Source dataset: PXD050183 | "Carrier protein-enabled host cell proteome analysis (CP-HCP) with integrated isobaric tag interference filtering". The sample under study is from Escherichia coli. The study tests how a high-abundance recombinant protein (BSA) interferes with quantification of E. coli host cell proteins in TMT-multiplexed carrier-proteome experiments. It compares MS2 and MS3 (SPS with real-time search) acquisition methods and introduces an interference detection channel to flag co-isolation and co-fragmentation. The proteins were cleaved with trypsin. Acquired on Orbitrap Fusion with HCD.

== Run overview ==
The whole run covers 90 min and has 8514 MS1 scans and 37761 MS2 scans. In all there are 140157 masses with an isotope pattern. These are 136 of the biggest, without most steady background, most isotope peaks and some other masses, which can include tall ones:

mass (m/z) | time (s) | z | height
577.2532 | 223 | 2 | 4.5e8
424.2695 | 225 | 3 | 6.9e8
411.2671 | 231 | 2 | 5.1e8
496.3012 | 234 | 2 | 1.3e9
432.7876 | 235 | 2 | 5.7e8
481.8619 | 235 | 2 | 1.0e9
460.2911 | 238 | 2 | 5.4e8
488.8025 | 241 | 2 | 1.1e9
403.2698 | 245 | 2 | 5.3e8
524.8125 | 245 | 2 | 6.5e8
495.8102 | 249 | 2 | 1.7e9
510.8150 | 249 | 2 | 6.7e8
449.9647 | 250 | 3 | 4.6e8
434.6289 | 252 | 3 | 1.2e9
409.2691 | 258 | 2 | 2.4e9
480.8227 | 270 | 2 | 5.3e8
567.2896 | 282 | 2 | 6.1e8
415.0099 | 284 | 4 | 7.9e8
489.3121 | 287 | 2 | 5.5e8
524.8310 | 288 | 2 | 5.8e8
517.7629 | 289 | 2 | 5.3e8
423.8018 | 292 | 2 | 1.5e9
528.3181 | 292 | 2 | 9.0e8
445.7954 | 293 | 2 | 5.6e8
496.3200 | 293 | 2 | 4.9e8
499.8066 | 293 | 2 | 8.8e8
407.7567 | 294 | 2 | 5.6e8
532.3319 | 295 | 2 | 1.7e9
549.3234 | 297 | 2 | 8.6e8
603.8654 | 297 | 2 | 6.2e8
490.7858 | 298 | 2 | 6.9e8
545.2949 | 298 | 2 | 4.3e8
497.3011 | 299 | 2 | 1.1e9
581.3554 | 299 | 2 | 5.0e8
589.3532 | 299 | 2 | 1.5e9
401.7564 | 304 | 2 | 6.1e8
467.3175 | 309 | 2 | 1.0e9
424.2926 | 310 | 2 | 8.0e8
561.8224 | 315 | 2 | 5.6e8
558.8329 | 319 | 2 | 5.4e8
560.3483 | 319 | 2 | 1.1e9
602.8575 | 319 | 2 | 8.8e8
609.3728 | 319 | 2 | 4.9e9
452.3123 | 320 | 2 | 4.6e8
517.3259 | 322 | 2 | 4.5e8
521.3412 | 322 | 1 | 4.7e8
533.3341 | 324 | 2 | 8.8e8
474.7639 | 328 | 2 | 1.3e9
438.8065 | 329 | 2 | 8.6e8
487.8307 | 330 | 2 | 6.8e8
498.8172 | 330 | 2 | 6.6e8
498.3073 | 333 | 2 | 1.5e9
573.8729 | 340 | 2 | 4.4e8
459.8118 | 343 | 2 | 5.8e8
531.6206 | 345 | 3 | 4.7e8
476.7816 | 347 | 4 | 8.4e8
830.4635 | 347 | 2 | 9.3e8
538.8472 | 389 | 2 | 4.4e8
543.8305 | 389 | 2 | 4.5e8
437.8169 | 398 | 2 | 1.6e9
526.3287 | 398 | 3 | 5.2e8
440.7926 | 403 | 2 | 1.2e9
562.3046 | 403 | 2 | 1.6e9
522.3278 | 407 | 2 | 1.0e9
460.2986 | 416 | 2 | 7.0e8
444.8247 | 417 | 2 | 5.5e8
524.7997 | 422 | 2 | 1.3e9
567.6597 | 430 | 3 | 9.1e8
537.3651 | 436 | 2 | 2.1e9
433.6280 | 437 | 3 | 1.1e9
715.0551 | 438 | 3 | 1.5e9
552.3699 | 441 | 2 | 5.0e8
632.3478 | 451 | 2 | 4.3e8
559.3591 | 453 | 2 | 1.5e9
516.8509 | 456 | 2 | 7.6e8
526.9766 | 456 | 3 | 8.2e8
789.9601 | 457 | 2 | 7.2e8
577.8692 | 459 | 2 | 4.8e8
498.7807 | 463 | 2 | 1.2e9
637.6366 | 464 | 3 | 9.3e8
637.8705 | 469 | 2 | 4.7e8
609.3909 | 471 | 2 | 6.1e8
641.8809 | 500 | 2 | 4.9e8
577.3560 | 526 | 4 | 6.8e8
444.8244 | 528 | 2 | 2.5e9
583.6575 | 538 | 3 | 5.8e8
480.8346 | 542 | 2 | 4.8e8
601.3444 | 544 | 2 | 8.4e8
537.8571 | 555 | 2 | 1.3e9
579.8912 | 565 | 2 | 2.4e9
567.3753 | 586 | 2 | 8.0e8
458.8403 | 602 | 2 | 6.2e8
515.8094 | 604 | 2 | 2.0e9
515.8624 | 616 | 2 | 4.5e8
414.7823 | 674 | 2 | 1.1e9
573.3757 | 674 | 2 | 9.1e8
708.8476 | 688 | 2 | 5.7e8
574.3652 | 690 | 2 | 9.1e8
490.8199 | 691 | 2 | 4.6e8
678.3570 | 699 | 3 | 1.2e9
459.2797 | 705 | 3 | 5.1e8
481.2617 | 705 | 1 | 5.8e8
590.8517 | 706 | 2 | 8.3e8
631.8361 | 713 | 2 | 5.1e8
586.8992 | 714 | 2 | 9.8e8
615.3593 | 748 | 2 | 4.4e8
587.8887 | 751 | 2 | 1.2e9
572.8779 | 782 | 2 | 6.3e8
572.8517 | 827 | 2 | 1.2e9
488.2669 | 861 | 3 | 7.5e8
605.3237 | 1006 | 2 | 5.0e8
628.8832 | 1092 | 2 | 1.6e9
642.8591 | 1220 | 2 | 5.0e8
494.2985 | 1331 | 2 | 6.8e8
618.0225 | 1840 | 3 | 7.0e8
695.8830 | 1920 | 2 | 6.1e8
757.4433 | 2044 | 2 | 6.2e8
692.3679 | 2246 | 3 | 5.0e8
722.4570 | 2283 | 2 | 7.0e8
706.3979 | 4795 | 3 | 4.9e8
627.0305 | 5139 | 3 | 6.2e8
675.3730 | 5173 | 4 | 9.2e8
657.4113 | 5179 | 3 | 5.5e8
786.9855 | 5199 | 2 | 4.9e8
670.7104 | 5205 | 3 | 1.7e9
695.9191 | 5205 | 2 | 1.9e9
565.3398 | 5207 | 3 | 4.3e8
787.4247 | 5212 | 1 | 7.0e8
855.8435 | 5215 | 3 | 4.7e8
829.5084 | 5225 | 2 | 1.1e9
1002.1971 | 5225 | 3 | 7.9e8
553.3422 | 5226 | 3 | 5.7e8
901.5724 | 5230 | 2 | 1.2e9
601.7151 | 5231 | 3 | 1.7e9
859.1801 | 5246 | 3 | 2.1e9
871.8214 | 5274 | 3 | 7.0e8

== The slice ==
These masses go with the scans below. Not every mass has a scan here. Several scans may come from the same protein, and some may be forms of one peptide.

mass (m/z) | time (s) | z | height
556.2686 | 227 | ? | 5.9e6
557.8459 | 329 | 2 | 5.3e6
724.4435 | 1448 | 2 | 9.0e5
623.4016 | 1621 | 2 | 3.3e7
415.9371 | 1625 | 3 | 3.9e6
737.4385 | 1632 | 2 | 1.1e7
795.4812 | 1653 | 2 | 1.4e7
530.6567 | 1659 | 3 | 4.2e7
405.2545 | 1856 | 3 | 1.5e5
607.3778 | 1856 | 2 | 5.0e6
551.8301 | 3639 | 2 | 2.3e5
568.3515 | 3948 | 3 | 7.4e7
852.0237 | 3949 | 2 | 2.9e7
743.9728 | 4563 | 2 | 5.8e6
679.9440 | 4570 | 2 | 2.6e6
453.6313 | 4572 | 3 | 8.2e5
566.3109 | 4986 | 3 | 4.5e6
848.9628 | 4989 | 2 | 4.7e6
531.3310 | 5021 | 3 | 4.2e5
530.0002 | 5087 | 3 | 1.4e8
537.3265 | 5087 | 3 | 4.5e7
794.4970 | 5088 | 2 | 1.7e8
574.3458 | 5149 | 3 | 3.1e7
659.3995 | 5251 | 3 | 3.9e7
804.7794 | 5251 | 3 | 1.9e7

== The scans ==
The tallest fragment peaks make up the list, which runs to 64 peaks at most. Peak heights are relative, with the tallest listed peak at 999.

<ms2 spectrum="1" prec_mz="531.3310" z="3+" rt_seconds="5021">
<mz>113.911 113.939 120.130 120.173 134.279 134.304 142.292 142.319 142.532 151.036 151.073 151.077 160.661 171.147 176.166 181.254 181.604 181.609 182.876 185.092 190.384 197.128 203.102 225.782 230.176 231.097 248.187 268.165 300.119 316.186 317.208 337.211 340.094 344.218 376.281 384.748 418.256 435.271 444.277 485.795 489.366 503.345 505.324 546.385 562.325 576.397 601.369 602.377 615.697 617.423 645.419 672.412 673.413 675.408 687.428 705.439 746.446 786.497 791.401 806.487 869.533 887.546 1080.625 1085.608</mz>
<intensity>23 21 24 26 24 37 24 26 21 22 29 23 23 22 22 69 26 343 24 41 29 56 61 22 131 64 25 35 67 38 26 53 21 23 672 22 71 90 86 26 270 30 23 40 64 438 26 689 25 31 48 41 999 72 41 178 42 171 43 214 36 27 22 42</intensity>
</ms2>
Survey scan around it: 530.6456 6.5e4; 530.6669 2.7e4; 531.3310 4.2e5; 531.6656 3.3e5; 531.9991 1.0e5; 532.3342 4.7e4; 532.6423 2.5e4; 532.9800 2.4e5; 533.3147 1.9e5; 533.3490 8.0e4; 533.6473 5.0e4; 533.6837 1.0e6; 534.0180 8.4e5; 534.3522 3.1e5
Top candidate: [TMT6plex]-STLAAITESLK[TMT6plex]
Confidence: very high
Identified fragments: b1 (317.208), y4-H2O²⁺ (344.218), y1 (376.281), b2 (418.256), y2 (489.366), a3 (503.345), y3 (576.397), b4 (602.377), a5 (645.419), b5 (673.413), y4-H2O (687.428), y4 (705.439), b6 (786.497), y5 (806.487), b7-H2O (869.533), b7 (887.546), b9-H2O (1085.608)

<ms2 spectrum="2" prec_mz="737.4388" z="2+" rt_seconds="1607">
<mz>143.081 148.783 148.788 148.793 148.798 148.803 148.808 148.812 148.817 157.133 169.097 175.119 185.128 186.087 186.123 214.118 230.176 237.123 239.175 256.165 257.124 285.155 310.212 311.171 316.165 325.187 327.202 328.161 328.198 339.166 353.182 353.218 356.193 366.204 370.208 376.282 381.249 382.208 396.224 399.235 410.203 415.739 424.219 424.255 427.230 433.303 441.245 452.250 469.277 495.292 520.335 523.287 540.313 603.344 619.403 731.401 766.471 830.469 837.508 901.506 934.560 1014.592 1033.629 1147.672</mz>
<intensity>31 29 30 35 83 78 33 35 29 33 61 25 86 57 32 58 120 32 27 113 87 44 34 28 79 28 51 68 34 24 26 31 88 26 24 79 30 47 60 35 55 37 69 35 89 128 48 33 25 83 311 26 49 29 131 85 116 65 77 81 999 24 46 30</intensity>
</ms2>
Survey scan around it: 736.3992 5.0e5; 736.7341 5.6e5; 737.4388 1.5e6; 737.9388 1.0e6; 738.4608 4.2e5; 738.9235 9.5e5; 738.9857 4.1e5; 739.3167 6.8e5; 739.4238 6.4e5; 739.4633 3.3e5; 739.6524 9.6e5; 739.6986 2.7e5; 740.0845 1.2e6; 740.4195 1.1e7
Top candidate: IAAANVPAFVSGK[TMT6plex]
Confidence: very high
Identified fragments: int AA (143.081), a2 (157.133), int PA (169.097), b2 (185.128), int AN (186.087), int NV-CO (186.123), int NV (214.118), b3 (256.165), int AAN (257.124), int ANV (285.155), int NVP (311.171), int PAF (316.165), b4 (327.202), int AAAN (328.161), int AANV (356.193), y1 (376.282), int ANVP (382.208), b5-NH3 (424.219), y2 (433.303), b5 (441.245), y3 (520.335), b6-NH3 (523.287), b6 (540.313), y4 (619.403), y5 (766.471), y6 (837.508), y7 (934.560), y8 (1033.629), y9 (1147.672)

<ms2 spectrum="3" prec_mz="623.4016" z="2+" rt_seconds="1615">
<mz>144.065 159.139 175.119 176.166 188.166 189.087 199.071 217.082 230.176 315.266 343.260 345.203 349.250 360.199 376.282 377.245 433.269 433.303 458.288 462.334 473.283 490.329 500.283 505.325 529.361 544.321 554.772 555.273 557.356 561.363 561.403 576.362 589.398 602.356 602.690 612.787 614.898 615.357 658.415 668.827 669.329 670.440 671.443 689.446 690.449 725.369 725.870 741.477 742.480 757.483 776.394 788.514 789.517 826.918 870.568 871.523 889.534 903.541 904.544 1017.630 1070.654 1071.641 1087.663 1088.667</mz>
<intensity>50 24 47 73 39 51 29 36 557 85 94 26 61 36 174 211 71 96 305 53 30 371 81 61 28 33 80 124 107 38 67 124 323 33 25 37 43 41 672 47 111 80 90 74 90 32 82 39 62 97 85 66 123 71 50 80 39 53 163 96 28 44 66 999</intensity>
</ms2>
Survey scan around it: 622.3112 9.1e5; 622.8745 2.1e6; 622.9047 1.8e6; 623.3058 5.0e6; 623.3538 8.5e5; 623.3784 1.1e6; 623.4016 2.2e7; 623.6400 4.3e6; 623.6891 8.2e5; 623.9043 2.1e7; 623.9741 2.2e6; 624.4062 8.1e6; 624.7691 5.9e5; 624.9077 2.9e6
Top candidate: [TMT6plex]-IDVIAEK[TMT6plex]
Confidence: very high
Identified fragments: a1 (315.266), b1 (343.260), y1 (376.282), b2 (458.288), y2 (505.325), a3 (529.361), b3 (557.356), y3 (576.362), prec-NH3²⁺ (614.898), b4 (670.440), y4-H2O (671.443), y4 (689.446), b5 (741.477), y5 (788.514), y6 (903.541)

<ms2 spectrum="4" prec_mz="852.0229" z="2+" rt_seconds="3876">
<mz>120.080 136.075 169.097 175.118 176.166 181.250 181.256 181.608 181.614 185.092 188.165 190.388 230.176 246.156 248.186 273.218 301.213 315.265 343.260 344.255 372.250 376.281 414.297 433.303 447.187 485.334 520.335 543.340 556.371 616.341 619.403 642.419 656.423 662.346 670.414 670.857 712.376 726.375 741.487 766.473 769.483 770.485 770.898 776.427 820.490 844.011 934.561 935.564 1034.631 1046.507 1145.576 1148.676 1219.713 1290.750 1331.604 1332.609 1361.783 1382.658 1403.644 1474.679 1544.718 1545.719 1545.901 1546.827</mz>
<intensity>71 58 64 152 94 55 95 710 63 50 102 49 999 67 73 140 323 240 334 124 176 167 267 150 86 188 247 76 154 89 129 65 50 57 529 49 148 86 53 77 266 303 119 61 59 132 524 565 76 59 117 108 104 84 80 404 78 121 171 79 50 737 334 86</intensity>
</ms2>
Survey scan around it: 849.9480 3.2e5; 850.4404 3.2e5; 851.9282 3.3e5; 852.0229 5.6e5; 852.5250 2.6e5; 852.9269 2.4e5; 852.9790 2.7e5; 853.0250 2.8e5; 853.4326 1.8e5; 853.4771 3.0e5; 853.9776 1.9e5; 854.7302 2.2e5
Compared with scan 2, the neutral mass is about 229.17 Da heavier. Shared peaks include that scan's y1, y2, y3, y4, y5 and y7. Moved by the same mass: scan 2's b2 to 414.297, b3 to 485.334, b4 to 556.371, b5 to 670.414, b6 to 769.483.
Top candidate: [TMT6plex]-IAAANVPAFVSGK[TMT6plex]
Confidence: very high
Identified fragments: F immonium (120.080), a1 (315.265), b1 (343.260), y1 (376.281), b2 (414.297), y2 (433.303), b3 (485.334), y3 (520.335), b4 (556.371), y4 (619.403), a5 (642.419), b5 (670.414), a6 (741.487), y5 (766.473), b6 (769.483), y6-NH3 (820.490), y7 (934.561), y7 iso1 (935.564)

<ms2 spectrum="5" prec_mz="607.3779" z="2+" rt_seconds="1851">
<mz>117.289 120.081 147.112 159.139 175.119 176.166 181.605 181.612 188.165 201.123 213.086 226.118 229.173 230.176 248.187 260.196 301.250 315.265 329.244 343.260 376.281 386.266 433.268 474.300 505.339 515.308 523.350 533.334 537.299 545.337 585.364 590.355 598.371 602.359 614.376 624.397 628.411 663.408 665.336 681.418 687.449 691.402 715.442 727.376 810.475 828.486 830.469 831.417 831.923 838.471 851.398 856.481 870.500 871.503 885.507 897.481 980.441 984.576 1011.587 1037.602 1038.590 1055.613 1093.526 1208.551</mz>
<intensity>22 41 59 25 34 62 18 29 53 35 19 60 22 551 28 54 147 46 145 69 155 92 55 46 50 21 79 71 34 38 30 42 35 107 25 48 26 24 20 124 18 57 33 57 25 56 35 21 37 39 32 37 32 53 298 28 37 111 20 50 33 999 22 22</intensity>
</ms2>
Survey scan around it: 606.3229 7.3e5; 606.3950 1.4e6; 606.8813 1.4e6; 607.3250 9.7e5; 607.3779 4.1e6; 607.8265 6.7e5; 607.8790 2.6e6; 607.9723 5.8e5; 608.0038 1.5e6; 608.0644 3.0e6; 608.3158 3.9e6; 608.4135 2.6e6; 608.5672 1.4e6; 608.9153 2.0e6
Top candidate: [TMT6plex]-VGFGTFK[TMT6plex]
Confidence: very high
Identified fragments: F immonium (120.081), a1 (301.250), b1 (329.244), y1 (376.281), b2 (386.266), a3 (505.339), y2 (523.350), b3 (533.334), b4 (590.355), prec-H2O²⁺ (598.371), y3 (624.397), y4-H2O (663.408), y4 (681.418), b5 (691.402), y5-H2O (810.475), y5 (828.486), b6 (838.471), y6 (885.507)

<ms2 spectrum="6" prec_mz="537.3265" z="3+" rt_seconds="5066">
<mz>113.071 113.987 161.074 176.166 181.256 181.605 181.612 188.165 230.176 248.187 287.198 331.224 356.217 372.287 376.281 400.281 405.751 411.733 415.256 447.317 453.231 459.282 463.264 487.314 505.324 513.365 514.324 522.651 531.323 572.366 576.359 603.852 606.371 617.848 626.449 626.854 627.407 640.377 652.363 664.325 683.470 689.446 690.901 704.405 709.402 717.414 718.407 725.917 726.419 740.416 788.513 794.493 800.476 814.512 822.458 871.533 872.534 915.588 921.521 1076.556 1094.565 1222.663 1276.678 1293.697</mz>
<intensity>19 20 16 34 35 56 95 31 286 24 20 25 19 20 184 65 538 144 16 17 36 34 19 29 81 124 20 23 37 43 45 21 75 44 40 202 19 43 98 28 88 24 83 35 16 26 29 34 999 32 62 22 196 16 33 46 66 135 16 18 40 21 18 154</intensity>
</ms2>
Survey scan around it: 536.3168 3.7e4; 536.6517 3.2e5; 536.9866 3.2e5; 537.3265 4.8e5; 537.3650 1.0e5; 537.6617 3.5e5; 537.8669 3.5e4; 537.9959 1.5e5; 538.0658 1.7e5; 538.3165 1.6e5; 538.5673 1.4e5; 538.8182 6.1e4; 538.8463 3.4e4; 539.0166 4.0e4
Top candidate: [TMT6plex]-TQLIDVIAEK[TMT6plex] with a sodium ion in place of a proton (+21.982 Da) (unlocalised)
Confidence: low
Identified fragments: b1 (331.224), y1 (376.281), b2 (459.282), y6²⁺ (463.264), y2-H2O (487.314), y2 (505.324), prec-H2O³⁺ (531.323), b3 (572.366), y3 (576.359), y9²⁺ (640.377), y4 (689.446), y5 (788.513), b5 (822.458), b6 (921.521)

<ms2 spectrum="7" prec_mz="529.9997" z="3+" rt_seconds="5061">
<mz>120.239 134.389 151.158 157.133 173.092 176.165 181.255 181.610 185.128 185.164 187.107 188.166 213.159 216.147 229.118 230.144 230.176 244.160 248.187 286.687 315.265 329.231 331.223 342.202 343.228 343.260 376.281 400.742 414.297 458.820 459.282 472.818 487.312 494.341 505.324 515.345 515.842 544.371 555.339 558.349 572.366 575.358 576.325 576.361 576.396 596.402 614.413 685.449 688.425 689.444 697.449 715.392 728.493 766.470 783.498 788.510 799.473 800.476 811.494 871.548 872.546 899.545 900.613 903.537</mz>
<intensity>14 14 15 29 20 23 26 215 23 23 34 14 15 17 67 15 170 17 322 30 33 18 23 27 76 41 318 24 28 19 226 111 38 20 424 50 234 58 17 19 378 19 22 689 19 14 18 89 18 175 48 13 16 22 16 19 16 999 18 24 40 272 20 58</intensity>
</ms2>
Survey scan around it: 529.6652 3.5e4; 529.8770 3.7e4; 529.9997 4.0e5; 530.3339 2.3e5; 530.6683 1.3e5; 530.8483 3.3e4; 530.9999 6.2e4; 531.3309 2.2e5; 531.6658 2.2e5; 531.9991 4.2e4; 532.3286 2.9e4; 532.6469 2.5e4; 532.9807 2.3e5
Compared with scan 3, this peptide measures about 342.19 Da heavier. Recurring here: scan 3's y1, y2, y3, y4, y5 and y6. Moved by the same mass: that scan's b1 to 685.449 (b4 here), b2 to 800.476 (b5 here), b3 to 899.545 (b6 here).
Top candidate: [TMT6plex]-TQLIDVIAEK[TMT6plex]
Confidence: very high
Identified fragments: int IA-CO (157.133), int IA (185.128), y2-H2O²⁺ (244.160), b1 (331.223), y1 (376.281), b2 (459.282), y2-H2O (487.312), y2 (505.324), a3 (544.371), b3-NH3 (555.339), y3-H2O (558.349), b3 (572.366), y3 (576.361), b4 (685.449), y4 (689.444), y5 (788.510), b5 (800.476), a6 (871.548), b6 (899.545), y6 (903.537)

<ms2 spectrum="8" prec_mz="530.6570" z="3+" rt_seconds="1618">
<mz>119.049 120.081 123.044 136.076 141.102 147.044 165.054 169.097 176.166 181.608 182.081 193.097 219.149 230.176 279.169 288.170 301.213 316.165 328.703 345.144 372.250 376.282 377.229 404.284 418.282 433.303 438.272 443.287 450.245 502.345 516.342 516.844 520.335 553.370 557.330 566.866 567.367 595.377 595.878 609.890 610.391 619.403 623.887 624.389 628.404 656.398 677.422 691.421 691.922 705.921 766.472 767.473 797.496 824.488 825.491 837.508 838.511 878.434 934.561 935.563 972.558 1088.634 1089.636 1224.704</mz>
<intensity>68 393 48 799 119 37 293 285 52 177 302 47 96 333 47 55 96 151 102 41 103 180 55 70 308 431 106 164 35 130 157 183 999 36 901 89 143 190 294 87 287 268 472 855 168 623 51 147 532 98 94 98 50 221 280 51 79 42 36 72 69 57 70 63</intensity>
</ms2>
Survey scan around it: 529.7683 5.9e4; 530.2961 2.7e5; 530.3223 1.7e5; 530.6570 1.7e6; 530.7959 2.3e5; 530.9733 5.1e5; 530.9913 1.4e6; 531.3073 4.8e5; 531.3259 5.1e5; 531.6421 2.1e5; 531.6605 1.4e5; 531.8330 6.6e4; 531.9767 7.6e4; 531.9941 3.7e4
Compared with scan 4, the neutral mass is about 113.08 Da lighter. Shared peaks include that scan's y1, y2, y3, y4, y5 and y7. Shifted by that mass: scan 4's b2 to 301.213 (b1 here), b3 to 372.250 (b2 here), b4 to 443.287 (b3 here), b5 to 557.330 (b4 here), b6 to 656.398 (b5 here).
Top candidate: [TMT6plex]-AAANVPAFVSGK[TMT6plex]
Confidence: very high
Identified fragments: F immonium (120.081), b1 (301.213), b2 (372.250), y1 (376.282), y2 (433.303), b3 (443.287), y3 (520.335), b4 (557.330), y4 (619.403), a5 (628.404), b5 (656.398), y5 (766.472), b7 (824.488), y6 (837.508), y7 (934.561)

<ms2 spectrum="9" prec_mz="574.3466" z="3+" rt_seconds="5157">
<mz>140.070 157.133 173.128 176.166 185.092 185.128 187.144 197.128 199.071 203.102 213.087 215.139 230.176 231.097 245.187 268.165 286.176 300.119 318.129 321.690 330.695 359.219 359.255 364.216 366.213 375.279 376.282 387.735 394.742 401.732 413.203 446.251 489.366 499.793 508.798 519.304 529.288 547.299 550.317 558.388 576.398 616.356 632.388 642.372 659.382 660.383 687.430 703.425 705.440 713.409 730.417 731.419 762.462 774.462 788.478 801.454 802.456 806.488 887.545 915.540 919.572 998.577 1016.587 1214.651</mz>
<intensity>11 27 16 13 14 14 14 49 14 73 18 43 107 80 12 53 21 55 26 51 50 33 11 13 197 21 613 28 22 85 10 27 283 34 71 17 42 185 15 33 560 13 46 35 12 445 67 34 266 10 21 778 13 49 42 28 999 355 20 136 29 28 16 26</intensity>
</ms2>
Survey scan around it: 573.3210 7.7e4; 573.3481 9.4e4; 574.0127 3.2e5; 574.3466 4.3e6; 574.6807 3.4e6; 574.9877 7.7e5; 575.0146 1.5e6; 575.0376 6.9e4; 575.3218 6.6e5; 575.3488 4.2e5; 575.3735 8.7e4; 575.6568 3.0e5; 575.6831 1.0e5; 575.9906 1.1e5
Against scan 1, the neutral mass is about 129.05 Da heavier. The peaks in common include that scan's y1, y2, y3, y4 and y5. Shifted by that mass: that scan's b1 to 446.251 (b2 here), b2 to 547.299 (b3 here), b4 to 731.419 (b5 here), b5 to 802.456 (b6 here), b6 to 915.540 (b7 here).
Top candidate: [TMT6plex]-ESTLAAITESLK[TMT6plex]
Confidence: very high
Identified fragments: int LA-CO (157.133), int LA (185.128), int TL-CO (187.144), int TL-H2O (197.128), int TE-CO (203.102), int TE-H2O (213.087), int TL (215.139), int TE (231.097), y2²⁺ (245.187), b1 (359.219), y1-NH3 (359.255), y1 (376.282), y5-H2O²⁺ (394.742), b2 (446.251), y2 (489.366), a3 (519.304), b3-H2O (529.288), b3 (547.299), y3-H2O (558.388), y3 (576.398), a4 (632.388), b4-H2O (642.372), b4 (660.383), y4-H2O (687.430), a5 (703.425), y4 (705.440), b5-H2O (713.409), b5 (731.419), a6 (774.462), y5-H2O (788.478), b6 (802.456), y5 (806.488), a7 (887.545), b7 (915.540), y6 (919.572), b8-H2O (998.577), b8 (1016.587), b10-H2O (1214.651)

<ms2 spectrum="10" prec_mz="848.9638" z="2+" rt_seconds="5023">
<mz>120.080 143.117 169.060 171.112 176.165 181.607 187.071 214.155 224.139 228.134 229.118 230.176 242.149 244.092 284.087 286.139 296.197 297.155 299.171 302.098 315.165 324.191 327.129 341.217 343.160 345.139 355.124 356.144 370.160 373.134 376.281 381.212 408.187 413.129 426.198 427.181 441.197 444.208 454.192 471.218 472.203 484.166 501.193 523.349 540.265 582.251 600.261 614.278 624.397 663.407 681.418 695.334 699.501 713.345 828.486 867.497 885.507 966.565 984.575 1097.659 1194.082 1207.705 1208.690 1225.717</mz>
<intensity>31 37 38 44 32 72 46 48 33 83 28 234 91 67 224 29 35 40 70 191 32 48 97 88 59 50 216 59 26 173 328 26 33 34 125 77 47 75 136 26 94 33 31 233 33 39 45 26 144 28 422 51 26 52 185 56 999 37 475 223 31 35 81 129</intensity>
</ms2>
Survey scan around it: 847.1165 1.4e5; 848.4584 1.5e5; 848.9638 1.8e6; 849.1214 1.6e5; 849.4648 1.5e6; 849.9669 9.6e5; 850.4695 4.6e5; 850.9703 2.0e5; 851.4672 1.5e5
Against scan 5, the neutral mass is about 483.17 Da heavier. Shared peaks include scan 5's y1, y2, y3, y4, y5 and y6.
Top candidate: EGDAVQLVGFGTFK[TMT6plex]
Confidence: very high
Identified fragments: F immonium (120.080), int AV-CO (143.117), b2-H2O (169.060), int AV (171.112), b2 (187.071), int QL-CO (214.155), int VQ (228.134), int QL (242.149), int GDA (244.092), b3-H2O (284.087), int DAV (286.139), int AVQ (299.171), b3 (302.098), int VQL (341.217), int GDAV (343.160), a4 (345.139), b4-H2O (355.124), b4 (373.134), y1 (376.281), a5 (444.208), b5-H2O (454.192), b5 (472.203), y2 (523.349), b6-H2O (582.251), b6 (600.261), y3 (624.397), y4-H2O (663.407), y4 (681.418), b7-H2O (695.334), b7 (713.345), y5 (828.486), y6-H2O (867.497), y6 (885.507), y7-H2O (966.565), y7 (984.575), y8 (1097.659), y9-H2O (1207.705), y9-NH3 (1208.690), y9 (1225.717)

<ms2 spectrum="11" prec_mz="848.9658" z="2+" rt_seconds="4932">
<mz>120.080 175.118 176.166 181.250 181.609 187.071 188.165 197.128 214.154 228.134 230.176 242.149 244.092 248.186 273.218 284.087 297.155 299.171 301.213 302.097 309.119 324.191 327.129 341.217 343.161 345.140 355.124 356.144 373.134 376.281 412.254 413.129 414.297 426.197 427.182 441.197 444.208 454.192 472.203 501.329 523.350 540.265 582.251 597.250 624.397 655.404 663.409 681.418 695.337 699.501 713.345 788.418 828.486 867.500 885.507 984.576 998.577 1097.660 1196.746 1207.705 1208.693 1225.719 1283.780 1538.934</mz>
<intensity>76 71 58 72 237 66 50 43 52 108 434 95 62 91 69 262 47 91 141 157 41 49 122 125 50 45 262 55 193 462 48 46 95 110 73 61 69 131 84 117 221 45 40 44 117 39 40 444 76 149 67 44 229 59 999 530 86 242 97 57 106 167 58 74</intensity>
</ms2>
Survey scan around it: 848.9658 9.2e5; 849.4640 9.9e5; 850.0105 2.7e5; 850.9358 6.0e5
Same precursor as scan 10, but 2 min earlier. The peaks in common include that scan's y2, y3, y4, y5, y6, y7, y8 and y9.
Top candidate: EGDAVQLVGFGTFK[TMT6plex]
Confidence: very high
Identified fragments: F immonium (120.080), b2 (187.071), int QL-CO (214.154), int VQ (228.134), int QL (242.149), int GDA (244.092), b3-H2O (284.087), int AVQ (299.171), b3 (302.097), int VQL (341.217), int GDAV (343.161), a4 (345.140), b4-H2O (355.124), b4 (373.134), y1 (376.281), int AVQL (412.254), a5 (444.208), b5-H2O (454.192), b5 (472.203), y2 (523.350), b6-H2O (582.251), y3 (624.397), y4-H2O (663.409), y4 (681.418), b7-H2O (695.337), b7 (713.345), y5 (828.486), y6-H2O (867.500), y6 (885.507), y7 (984.576), y8 (1097.660), y9-H2O (1207.705), y9-NH3 (1208.693), y9 (1225.719)

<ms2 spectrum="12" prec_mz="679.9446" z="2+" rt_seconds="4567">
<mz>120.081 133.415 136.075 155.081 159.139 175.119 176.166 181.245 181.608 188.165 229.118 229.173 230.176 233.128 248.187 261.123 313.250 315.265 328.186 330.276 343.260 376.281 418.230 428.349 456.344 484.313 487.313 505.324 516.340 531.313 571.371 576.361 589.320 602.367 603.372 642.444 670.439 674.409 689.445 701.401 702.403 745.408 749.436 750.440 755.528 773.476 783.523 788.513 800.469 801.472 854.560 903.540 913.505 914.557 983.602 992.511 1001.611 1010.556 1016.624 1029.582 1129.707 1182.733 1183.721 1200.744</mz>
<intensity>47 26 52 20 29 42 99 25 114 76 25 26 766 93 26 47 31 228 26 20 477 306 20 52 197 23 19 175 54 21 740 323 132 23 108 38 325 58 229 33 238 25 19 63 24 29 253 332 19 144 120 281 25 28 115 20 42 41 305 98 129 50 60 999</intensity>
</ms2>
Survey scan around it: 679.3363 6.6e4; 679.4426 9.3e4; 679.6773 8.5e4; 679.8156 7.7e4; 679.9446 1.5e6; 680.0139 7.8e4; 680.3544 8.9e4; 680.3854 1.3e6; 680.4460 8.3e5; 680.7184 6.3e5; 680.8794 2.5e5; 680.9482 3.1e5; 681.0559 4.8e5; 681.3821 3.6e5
Against scan 3, the neutral mass is about 113.09 Da heavier. The peaks in common include scan 3's b1, y1, y2, y3, y4, y5 and y6. Moved by the same mass: that scan's b2 to 571.371 (b3 here), b3 to 670.439 (b4 here), b4 to 783.523 (b5 here), b5 to 854.560 (b6 here).
Top candidate: [TMT6plex]-LIDVIAEK[TMT6plex]
Confidence: very high
Identified fragments: a1 (315.265), b1 (343.260), y1 (376.281), a2 (428.349), b2 (456.344), y2-H2O (487.313), y2 (505.324), b3 (571.371), y3 (576.361), a4 (642.444), b4 (670.439), y4 (689.445), a5 (755.528), b5 (783.523), y5 (788.513), b6 (854.560), y6 (903.540), b7 (983.602), y7 (1016.624)

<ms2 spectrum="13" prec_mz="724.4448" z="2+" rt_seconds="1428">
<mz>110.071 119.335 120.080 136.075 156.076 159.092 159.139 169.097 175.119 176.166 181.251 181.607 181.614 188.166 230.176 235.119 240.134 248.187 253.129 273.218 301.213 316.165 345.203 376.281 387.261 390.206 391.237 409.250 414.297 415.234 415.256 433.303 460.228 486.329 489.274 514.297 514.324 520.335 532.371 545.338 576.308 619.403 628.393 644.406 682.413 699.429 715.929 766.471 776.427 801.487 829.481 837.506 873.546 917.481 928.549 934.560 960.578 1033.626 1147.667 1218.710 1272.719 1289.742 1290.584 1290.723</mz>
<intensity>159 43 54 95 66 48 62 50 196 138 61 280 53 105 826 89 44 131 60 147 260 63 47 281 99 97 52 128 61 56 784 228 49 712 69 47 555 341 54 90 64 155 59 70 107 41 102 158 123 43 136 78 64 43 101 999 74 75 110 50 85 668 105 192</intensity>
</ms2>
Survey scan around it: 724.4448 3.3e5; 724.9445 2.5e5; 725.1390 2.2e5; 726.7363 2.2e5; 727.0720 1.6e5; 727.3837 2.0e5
Relative to scan 2, the neutral mass is about 25.99 Da lighter. Recurring here: that scan's y2, y3, y4, y5, y6, y7, y8 and y9. Moved by the same mass: scan 2's b4 to 301.213 (b1 here), b5 to 415.256 (b2 here), b6 to 514.324 (b3 here).
Top candidate: [TMT6plex]-ANVPAFVSGK[TMT6plex]
Confidence: very high
Identified fragments: F immonium (120.080), int PA (169.097), a1 (273.218), b1 (301.213), int PAF (316.165), y1 (376.281), a2 (387.261), int VPAF (415.234), b2 (415.256), y2 (433.303), a3 (486.329), b3 (514.324), y3 (520.335), y4 (619.403), b5 (682.413), prec-NH3²⁺ (715.929), y5 (766.471), a6 (801.487), b6 (829.481), y6 (837.506), b7 (928.549), y7 (934.560), y8 (1033.626), y9 (1147.667)

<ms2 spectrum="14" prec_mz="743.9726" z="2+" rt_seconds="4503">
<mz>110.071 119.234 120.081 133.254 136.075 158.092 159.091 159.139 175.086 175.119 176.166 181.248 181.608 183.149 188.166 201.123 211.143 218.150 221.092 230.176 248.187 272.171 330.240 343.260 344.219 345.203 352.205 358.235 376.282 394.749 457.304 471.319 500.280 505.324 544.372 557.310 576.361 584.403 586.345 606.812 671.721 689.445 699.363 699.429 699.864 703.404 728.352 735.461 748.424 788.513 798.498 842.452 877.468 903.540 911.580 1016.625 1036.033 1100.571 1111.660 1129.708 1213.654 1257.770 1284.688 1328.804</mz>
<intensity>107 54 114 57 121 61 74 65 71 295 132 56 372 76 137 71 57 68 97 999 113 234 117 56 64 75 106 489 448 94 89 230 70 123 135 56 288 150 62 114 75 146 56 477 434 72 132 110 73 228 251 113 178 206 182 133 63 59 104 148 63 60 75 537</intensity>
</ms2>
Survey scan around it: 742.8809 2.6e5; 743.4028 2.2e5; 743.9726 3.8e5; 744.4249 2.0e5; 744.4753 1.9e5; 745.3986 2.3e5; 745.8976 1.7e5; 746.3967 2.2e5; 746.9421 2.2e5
Relative to scan 7, the neutral mass is about 101.05 Da lighter. Shared peaks include scan 7's y1, y2, y3, y4, y5 and y6. Moved by the same mass: scan 7's b2 to 358.235 (b1 here), b3 to 471.319 (b2 here), b4 to 584.403 (b3 here), b5 to 699.429 (b4 here), b6 to 798.498 (b5 here).
Top candidate: [TMT6plex]-QLIDVIAEK[TMT6plex]
Confidence: very high
Identified fragments: a1 (330.240), b1 (358.235), y1 (376.282), b2 (471.319), y2 (505.324), y3 (576.361), b3 (584.403), y4 (689.445), b4 (699.429), prec-NH3²⁺ (735.461), y5 (788.513), b5 (798.498), y6 (903.540), b6 (911.580), y7 (1016.625), b8 (1111.660), y8 (1129.708)

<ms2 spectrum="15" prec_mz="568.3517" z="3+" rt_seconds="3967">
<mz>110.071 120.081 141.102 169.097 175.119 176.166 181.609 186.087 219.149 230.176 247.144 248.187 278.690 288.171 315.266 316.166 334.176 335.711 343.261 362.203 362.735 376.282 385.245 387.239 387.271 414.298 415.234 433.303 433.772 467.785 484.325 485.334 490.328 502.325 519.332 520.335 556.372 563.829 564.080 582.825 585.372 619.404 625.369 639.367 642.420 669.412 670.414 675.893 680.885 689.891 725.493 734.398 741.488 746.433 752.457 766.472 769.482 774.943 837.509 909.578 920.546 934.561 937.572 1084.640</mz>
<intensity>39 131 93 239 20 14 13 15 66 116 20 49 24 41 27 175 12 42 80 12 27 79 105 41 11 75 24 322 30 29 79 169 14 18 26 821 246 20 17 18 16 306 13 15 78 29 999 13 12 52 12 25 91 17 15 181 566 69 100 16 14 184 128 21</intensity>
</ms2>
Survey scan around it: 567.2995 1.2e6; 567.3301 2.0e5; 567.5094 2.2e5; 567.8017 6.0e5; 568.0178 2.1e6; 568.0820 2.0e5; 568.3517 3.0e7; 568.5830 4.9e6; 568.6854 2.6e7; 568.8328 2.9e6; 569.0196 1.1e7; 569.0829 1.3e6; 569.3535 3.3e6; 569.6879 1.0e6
The same neutral mass as scan 4, at another charge, but 2 min later. Recurring here: that scan's b5, b6, y1, y2, y3, y4, y5 and y7.
Top candidate: [TMT6plex]-IAAANVPAFVSGK[TMT6plex]
Confidence: very high
Identified fragments: F immonium (120.081), int PA-CO (141.102), int PA (169.097), int AN (186.087), int FV-CO (219.149), int FV (247.144), a1 (315.266), int PAF (316.166), int FVS (334.176), b1 (343.261), y1 (376.282), b2 (414.298), y2 (433.303), y7²⁺ (467.785), b3 (485.334), y3-H2O (502.325), y3 (520.335), b4 (556.372), y4 (619.404), a5 (642.420), b5 (670.414), y12²⁺ (680.885), a6 (741.488), b6-NH3 (752.457), y5 (766.472), b6 (769.482), y6 (837.509), a8 (909.578), b8-NH3 (920.546), y7 (934.561), b8 (937.572), b9 (1084.640)

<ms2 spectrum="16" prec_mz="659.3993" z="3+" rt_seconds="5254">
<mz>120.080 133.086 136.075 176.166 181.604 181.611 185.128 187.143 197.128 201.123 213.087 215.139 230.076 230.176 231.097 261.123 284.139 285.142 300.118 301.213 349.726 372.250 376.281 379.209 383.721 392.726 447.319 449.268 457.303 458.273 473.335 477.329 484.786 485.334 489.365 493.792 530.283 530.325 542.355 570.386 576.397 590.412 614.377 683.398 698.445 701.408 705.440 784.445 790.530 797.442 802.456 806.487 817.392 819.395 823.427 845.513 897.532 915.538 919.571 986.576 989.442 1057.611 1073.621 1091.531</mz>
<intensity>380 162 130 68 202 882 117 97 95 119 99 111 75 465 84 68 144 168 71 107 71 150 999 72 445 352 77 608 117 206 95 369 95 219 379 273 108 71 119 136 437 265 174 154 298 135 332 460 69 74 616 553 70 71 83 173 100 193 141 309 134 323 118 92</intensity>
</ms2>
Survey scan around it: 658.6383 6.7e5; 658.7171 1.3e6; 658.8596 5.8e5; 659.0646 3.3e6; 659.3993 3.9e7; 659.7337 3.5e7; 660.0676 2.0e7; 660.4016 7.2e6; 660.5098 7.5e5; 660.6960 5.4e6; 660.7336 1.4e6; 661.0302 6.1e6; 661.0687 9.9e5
Relative to scan 9, this peptide measures about 255.16 Da heavier. The peaks in common include that scan's y1, y2, y3, y4, y5 and y6. Moved by the same mass: that scan's b1 to 614.377 (b4 here), b2 to 701.408 (b5 here), b3 to 802.456 (b6 here), b4 to 915.538 (b7 here), b5 to 986.576 (b8 here).
Top candidate: [TMT6plex]-AALESTLAAITESLK[TMT6plex]
Confidence: very high
Identified fragments: int AL (185.128), int TL-CO (187.143), int TL-H2O (197.128), int TL (215.139), b1 (301.213), b2 (372.250), y1 (376.281), b3 (485.334), y2 (489.365), y3 (576.397), b4 (614.377), b5-H2O (683.398), b5 (701.408), y4 (705.440), b6-H2O (784.445), b6 (802.456), y5 (806.487), b7-H2O (897.532), b7 (915.538), y6 (919.571), b8 (986.576), b9 (1057.611)

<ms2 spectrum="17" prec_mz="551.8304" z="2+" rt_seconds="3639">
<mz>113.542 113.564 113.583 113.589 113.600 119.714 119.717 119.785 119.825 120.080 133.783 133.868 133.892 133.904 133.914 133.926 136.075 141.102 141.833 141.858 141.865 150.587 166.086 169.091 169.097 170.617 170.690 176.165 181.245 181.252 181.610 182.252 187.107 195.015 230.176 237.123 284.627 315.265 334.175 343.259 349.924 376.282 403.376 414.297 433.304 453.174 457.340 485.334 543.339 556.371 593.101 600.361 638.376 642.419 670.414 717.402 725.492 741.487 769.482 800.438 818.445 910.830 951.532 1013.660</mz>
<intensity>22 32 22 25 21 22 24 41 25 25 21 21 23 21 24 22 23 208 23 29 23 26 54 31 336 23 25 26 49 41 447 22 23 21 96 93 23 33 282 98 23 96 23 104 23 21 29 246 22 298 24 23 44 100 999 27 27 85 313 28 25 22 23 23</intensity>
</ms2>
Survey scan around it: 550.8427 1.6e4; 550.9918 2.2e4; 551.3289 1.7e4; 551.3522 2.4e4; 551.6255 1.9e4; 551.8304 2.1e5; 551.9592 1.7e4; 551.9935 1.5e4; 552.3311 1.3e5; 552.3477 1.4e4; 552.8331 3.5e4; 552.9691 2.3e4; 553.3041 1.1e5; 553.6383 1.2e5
Compared with scan 4, the neutral mass is about 600.38 Da lighter. The peaks in common include scan 4's b1, b2, b3, b4, b5 and b6. Shifted by that mass: scan 4's y5 to 166.086 (y1 here), y7 to 334.175 (y3 here).
Top candidate: [TMT6plex]-IAAANVPAF
Confidence: very high
Identified fragments: F immonium (120.080), int PA-CO (141.102), y1 (166.086), int PA (169.097), y2 (237.123), a1 (315.265), y3 (334.175), b1 (343.259), b2 (414.297), a3 (457.340), b3 (485.334), b4 (556.371), a5 (642.419), b5 (670.414), a6 (741.487), b6 (769.482)

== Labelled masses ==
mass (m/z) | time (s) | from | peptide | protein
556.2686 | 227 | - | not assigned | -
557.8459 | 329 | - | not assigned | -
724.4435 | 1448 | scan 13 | [TMT6plex]-ANVPAFVSGK[TMT6plex] | hupA
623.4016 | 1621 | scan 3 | [TMT6plex]-IDVIAEK[TMT6plex] | hupA
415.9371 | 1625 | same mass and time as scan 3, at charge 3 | [TMT6plex]-IDVIAEK[TMT6plex] | hupA
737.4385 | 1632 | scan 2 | IAAANVPAFVSGK[TMT6plex] | hupA
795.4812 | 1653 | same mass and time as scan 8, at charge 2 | [TMT6plex]-AAANVPAFVSGK[TMT6plex] | hupA
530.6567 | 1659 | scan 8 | [TMT6plex]-AAANVPAFVSGK[TMT6plex] | hupA
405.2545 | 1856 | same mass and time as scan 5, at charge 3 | [TMT6plex]-VGFGTFK[TMT6plex] | hupA
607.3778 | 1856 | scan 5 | [TMT6plex]-VGFGTFK[TMT6plex] | hupA
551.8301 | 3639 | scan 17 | [TMT6plex]-IAAANVPAF | hupA
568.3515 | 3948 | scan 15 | [TMT6plex]-IAAANVPAFVSGK[TMT6plex] | hupA
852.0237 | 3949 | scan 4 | [TMT6plex]-IAAANVPAFVSGK[TMT6plex] | hupA
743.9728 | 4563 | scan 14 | [TMT6plex]-QLIDVIAEK[TMT6plex] | hupA
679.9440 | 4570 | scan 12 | [TMT6plex]-LIDVIAEK[TMT6plex] | hupA
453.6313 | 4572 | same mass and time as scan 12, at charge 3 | [TMT6plex]-LIDVIAEK[TMT6plex] | hupA
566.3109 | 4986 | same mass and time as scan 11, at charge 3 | EGDAVQLVGFGTFK[TMT6plex] | hupA
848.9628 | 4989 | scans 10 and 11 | EGDAVQLVGFGTFK[TMT6plex] | hupA
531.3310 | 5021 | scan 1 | [TMT6plex]-STLAAITESLK[TMT6plex] | hupA
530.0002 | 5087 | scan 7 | [TMT6plex]-TQLIDVIAEK[TMT6plex] | hupA
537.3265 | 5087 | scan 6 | [TMT6plex]-TQLIDVIAEK[TMT6plex] with a sodium ion in place of a proton (+21.982 Da); the site is not settled (only a guess) | hupA, if the peptide is right
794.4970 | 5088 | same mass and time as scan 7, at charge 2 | [TMT6plex]-TQLIDVIAEK[TMT6plex] | hupA
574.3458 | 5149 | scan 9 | [TMT6plex]-ESTLAAITESLK[TMT6plex] | hupA
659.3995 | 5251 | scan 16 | [TMT6plex]-AALESTLAAITESLK[TMT6plex] | hupA
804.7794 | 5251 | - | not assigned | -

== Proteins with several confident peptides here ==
- Scans 1, 2, 3, 4, 5, 7, 8, 9, 10, 11, 12, 13, 14, 15, 16 and 17: 13 peptides of DNA-binding protein HU-alpha (hupA, P0ACF2). These scans cover residues 4-13, 23-51 and 71-83 of its 90 residues. Scan 6 may belong here too.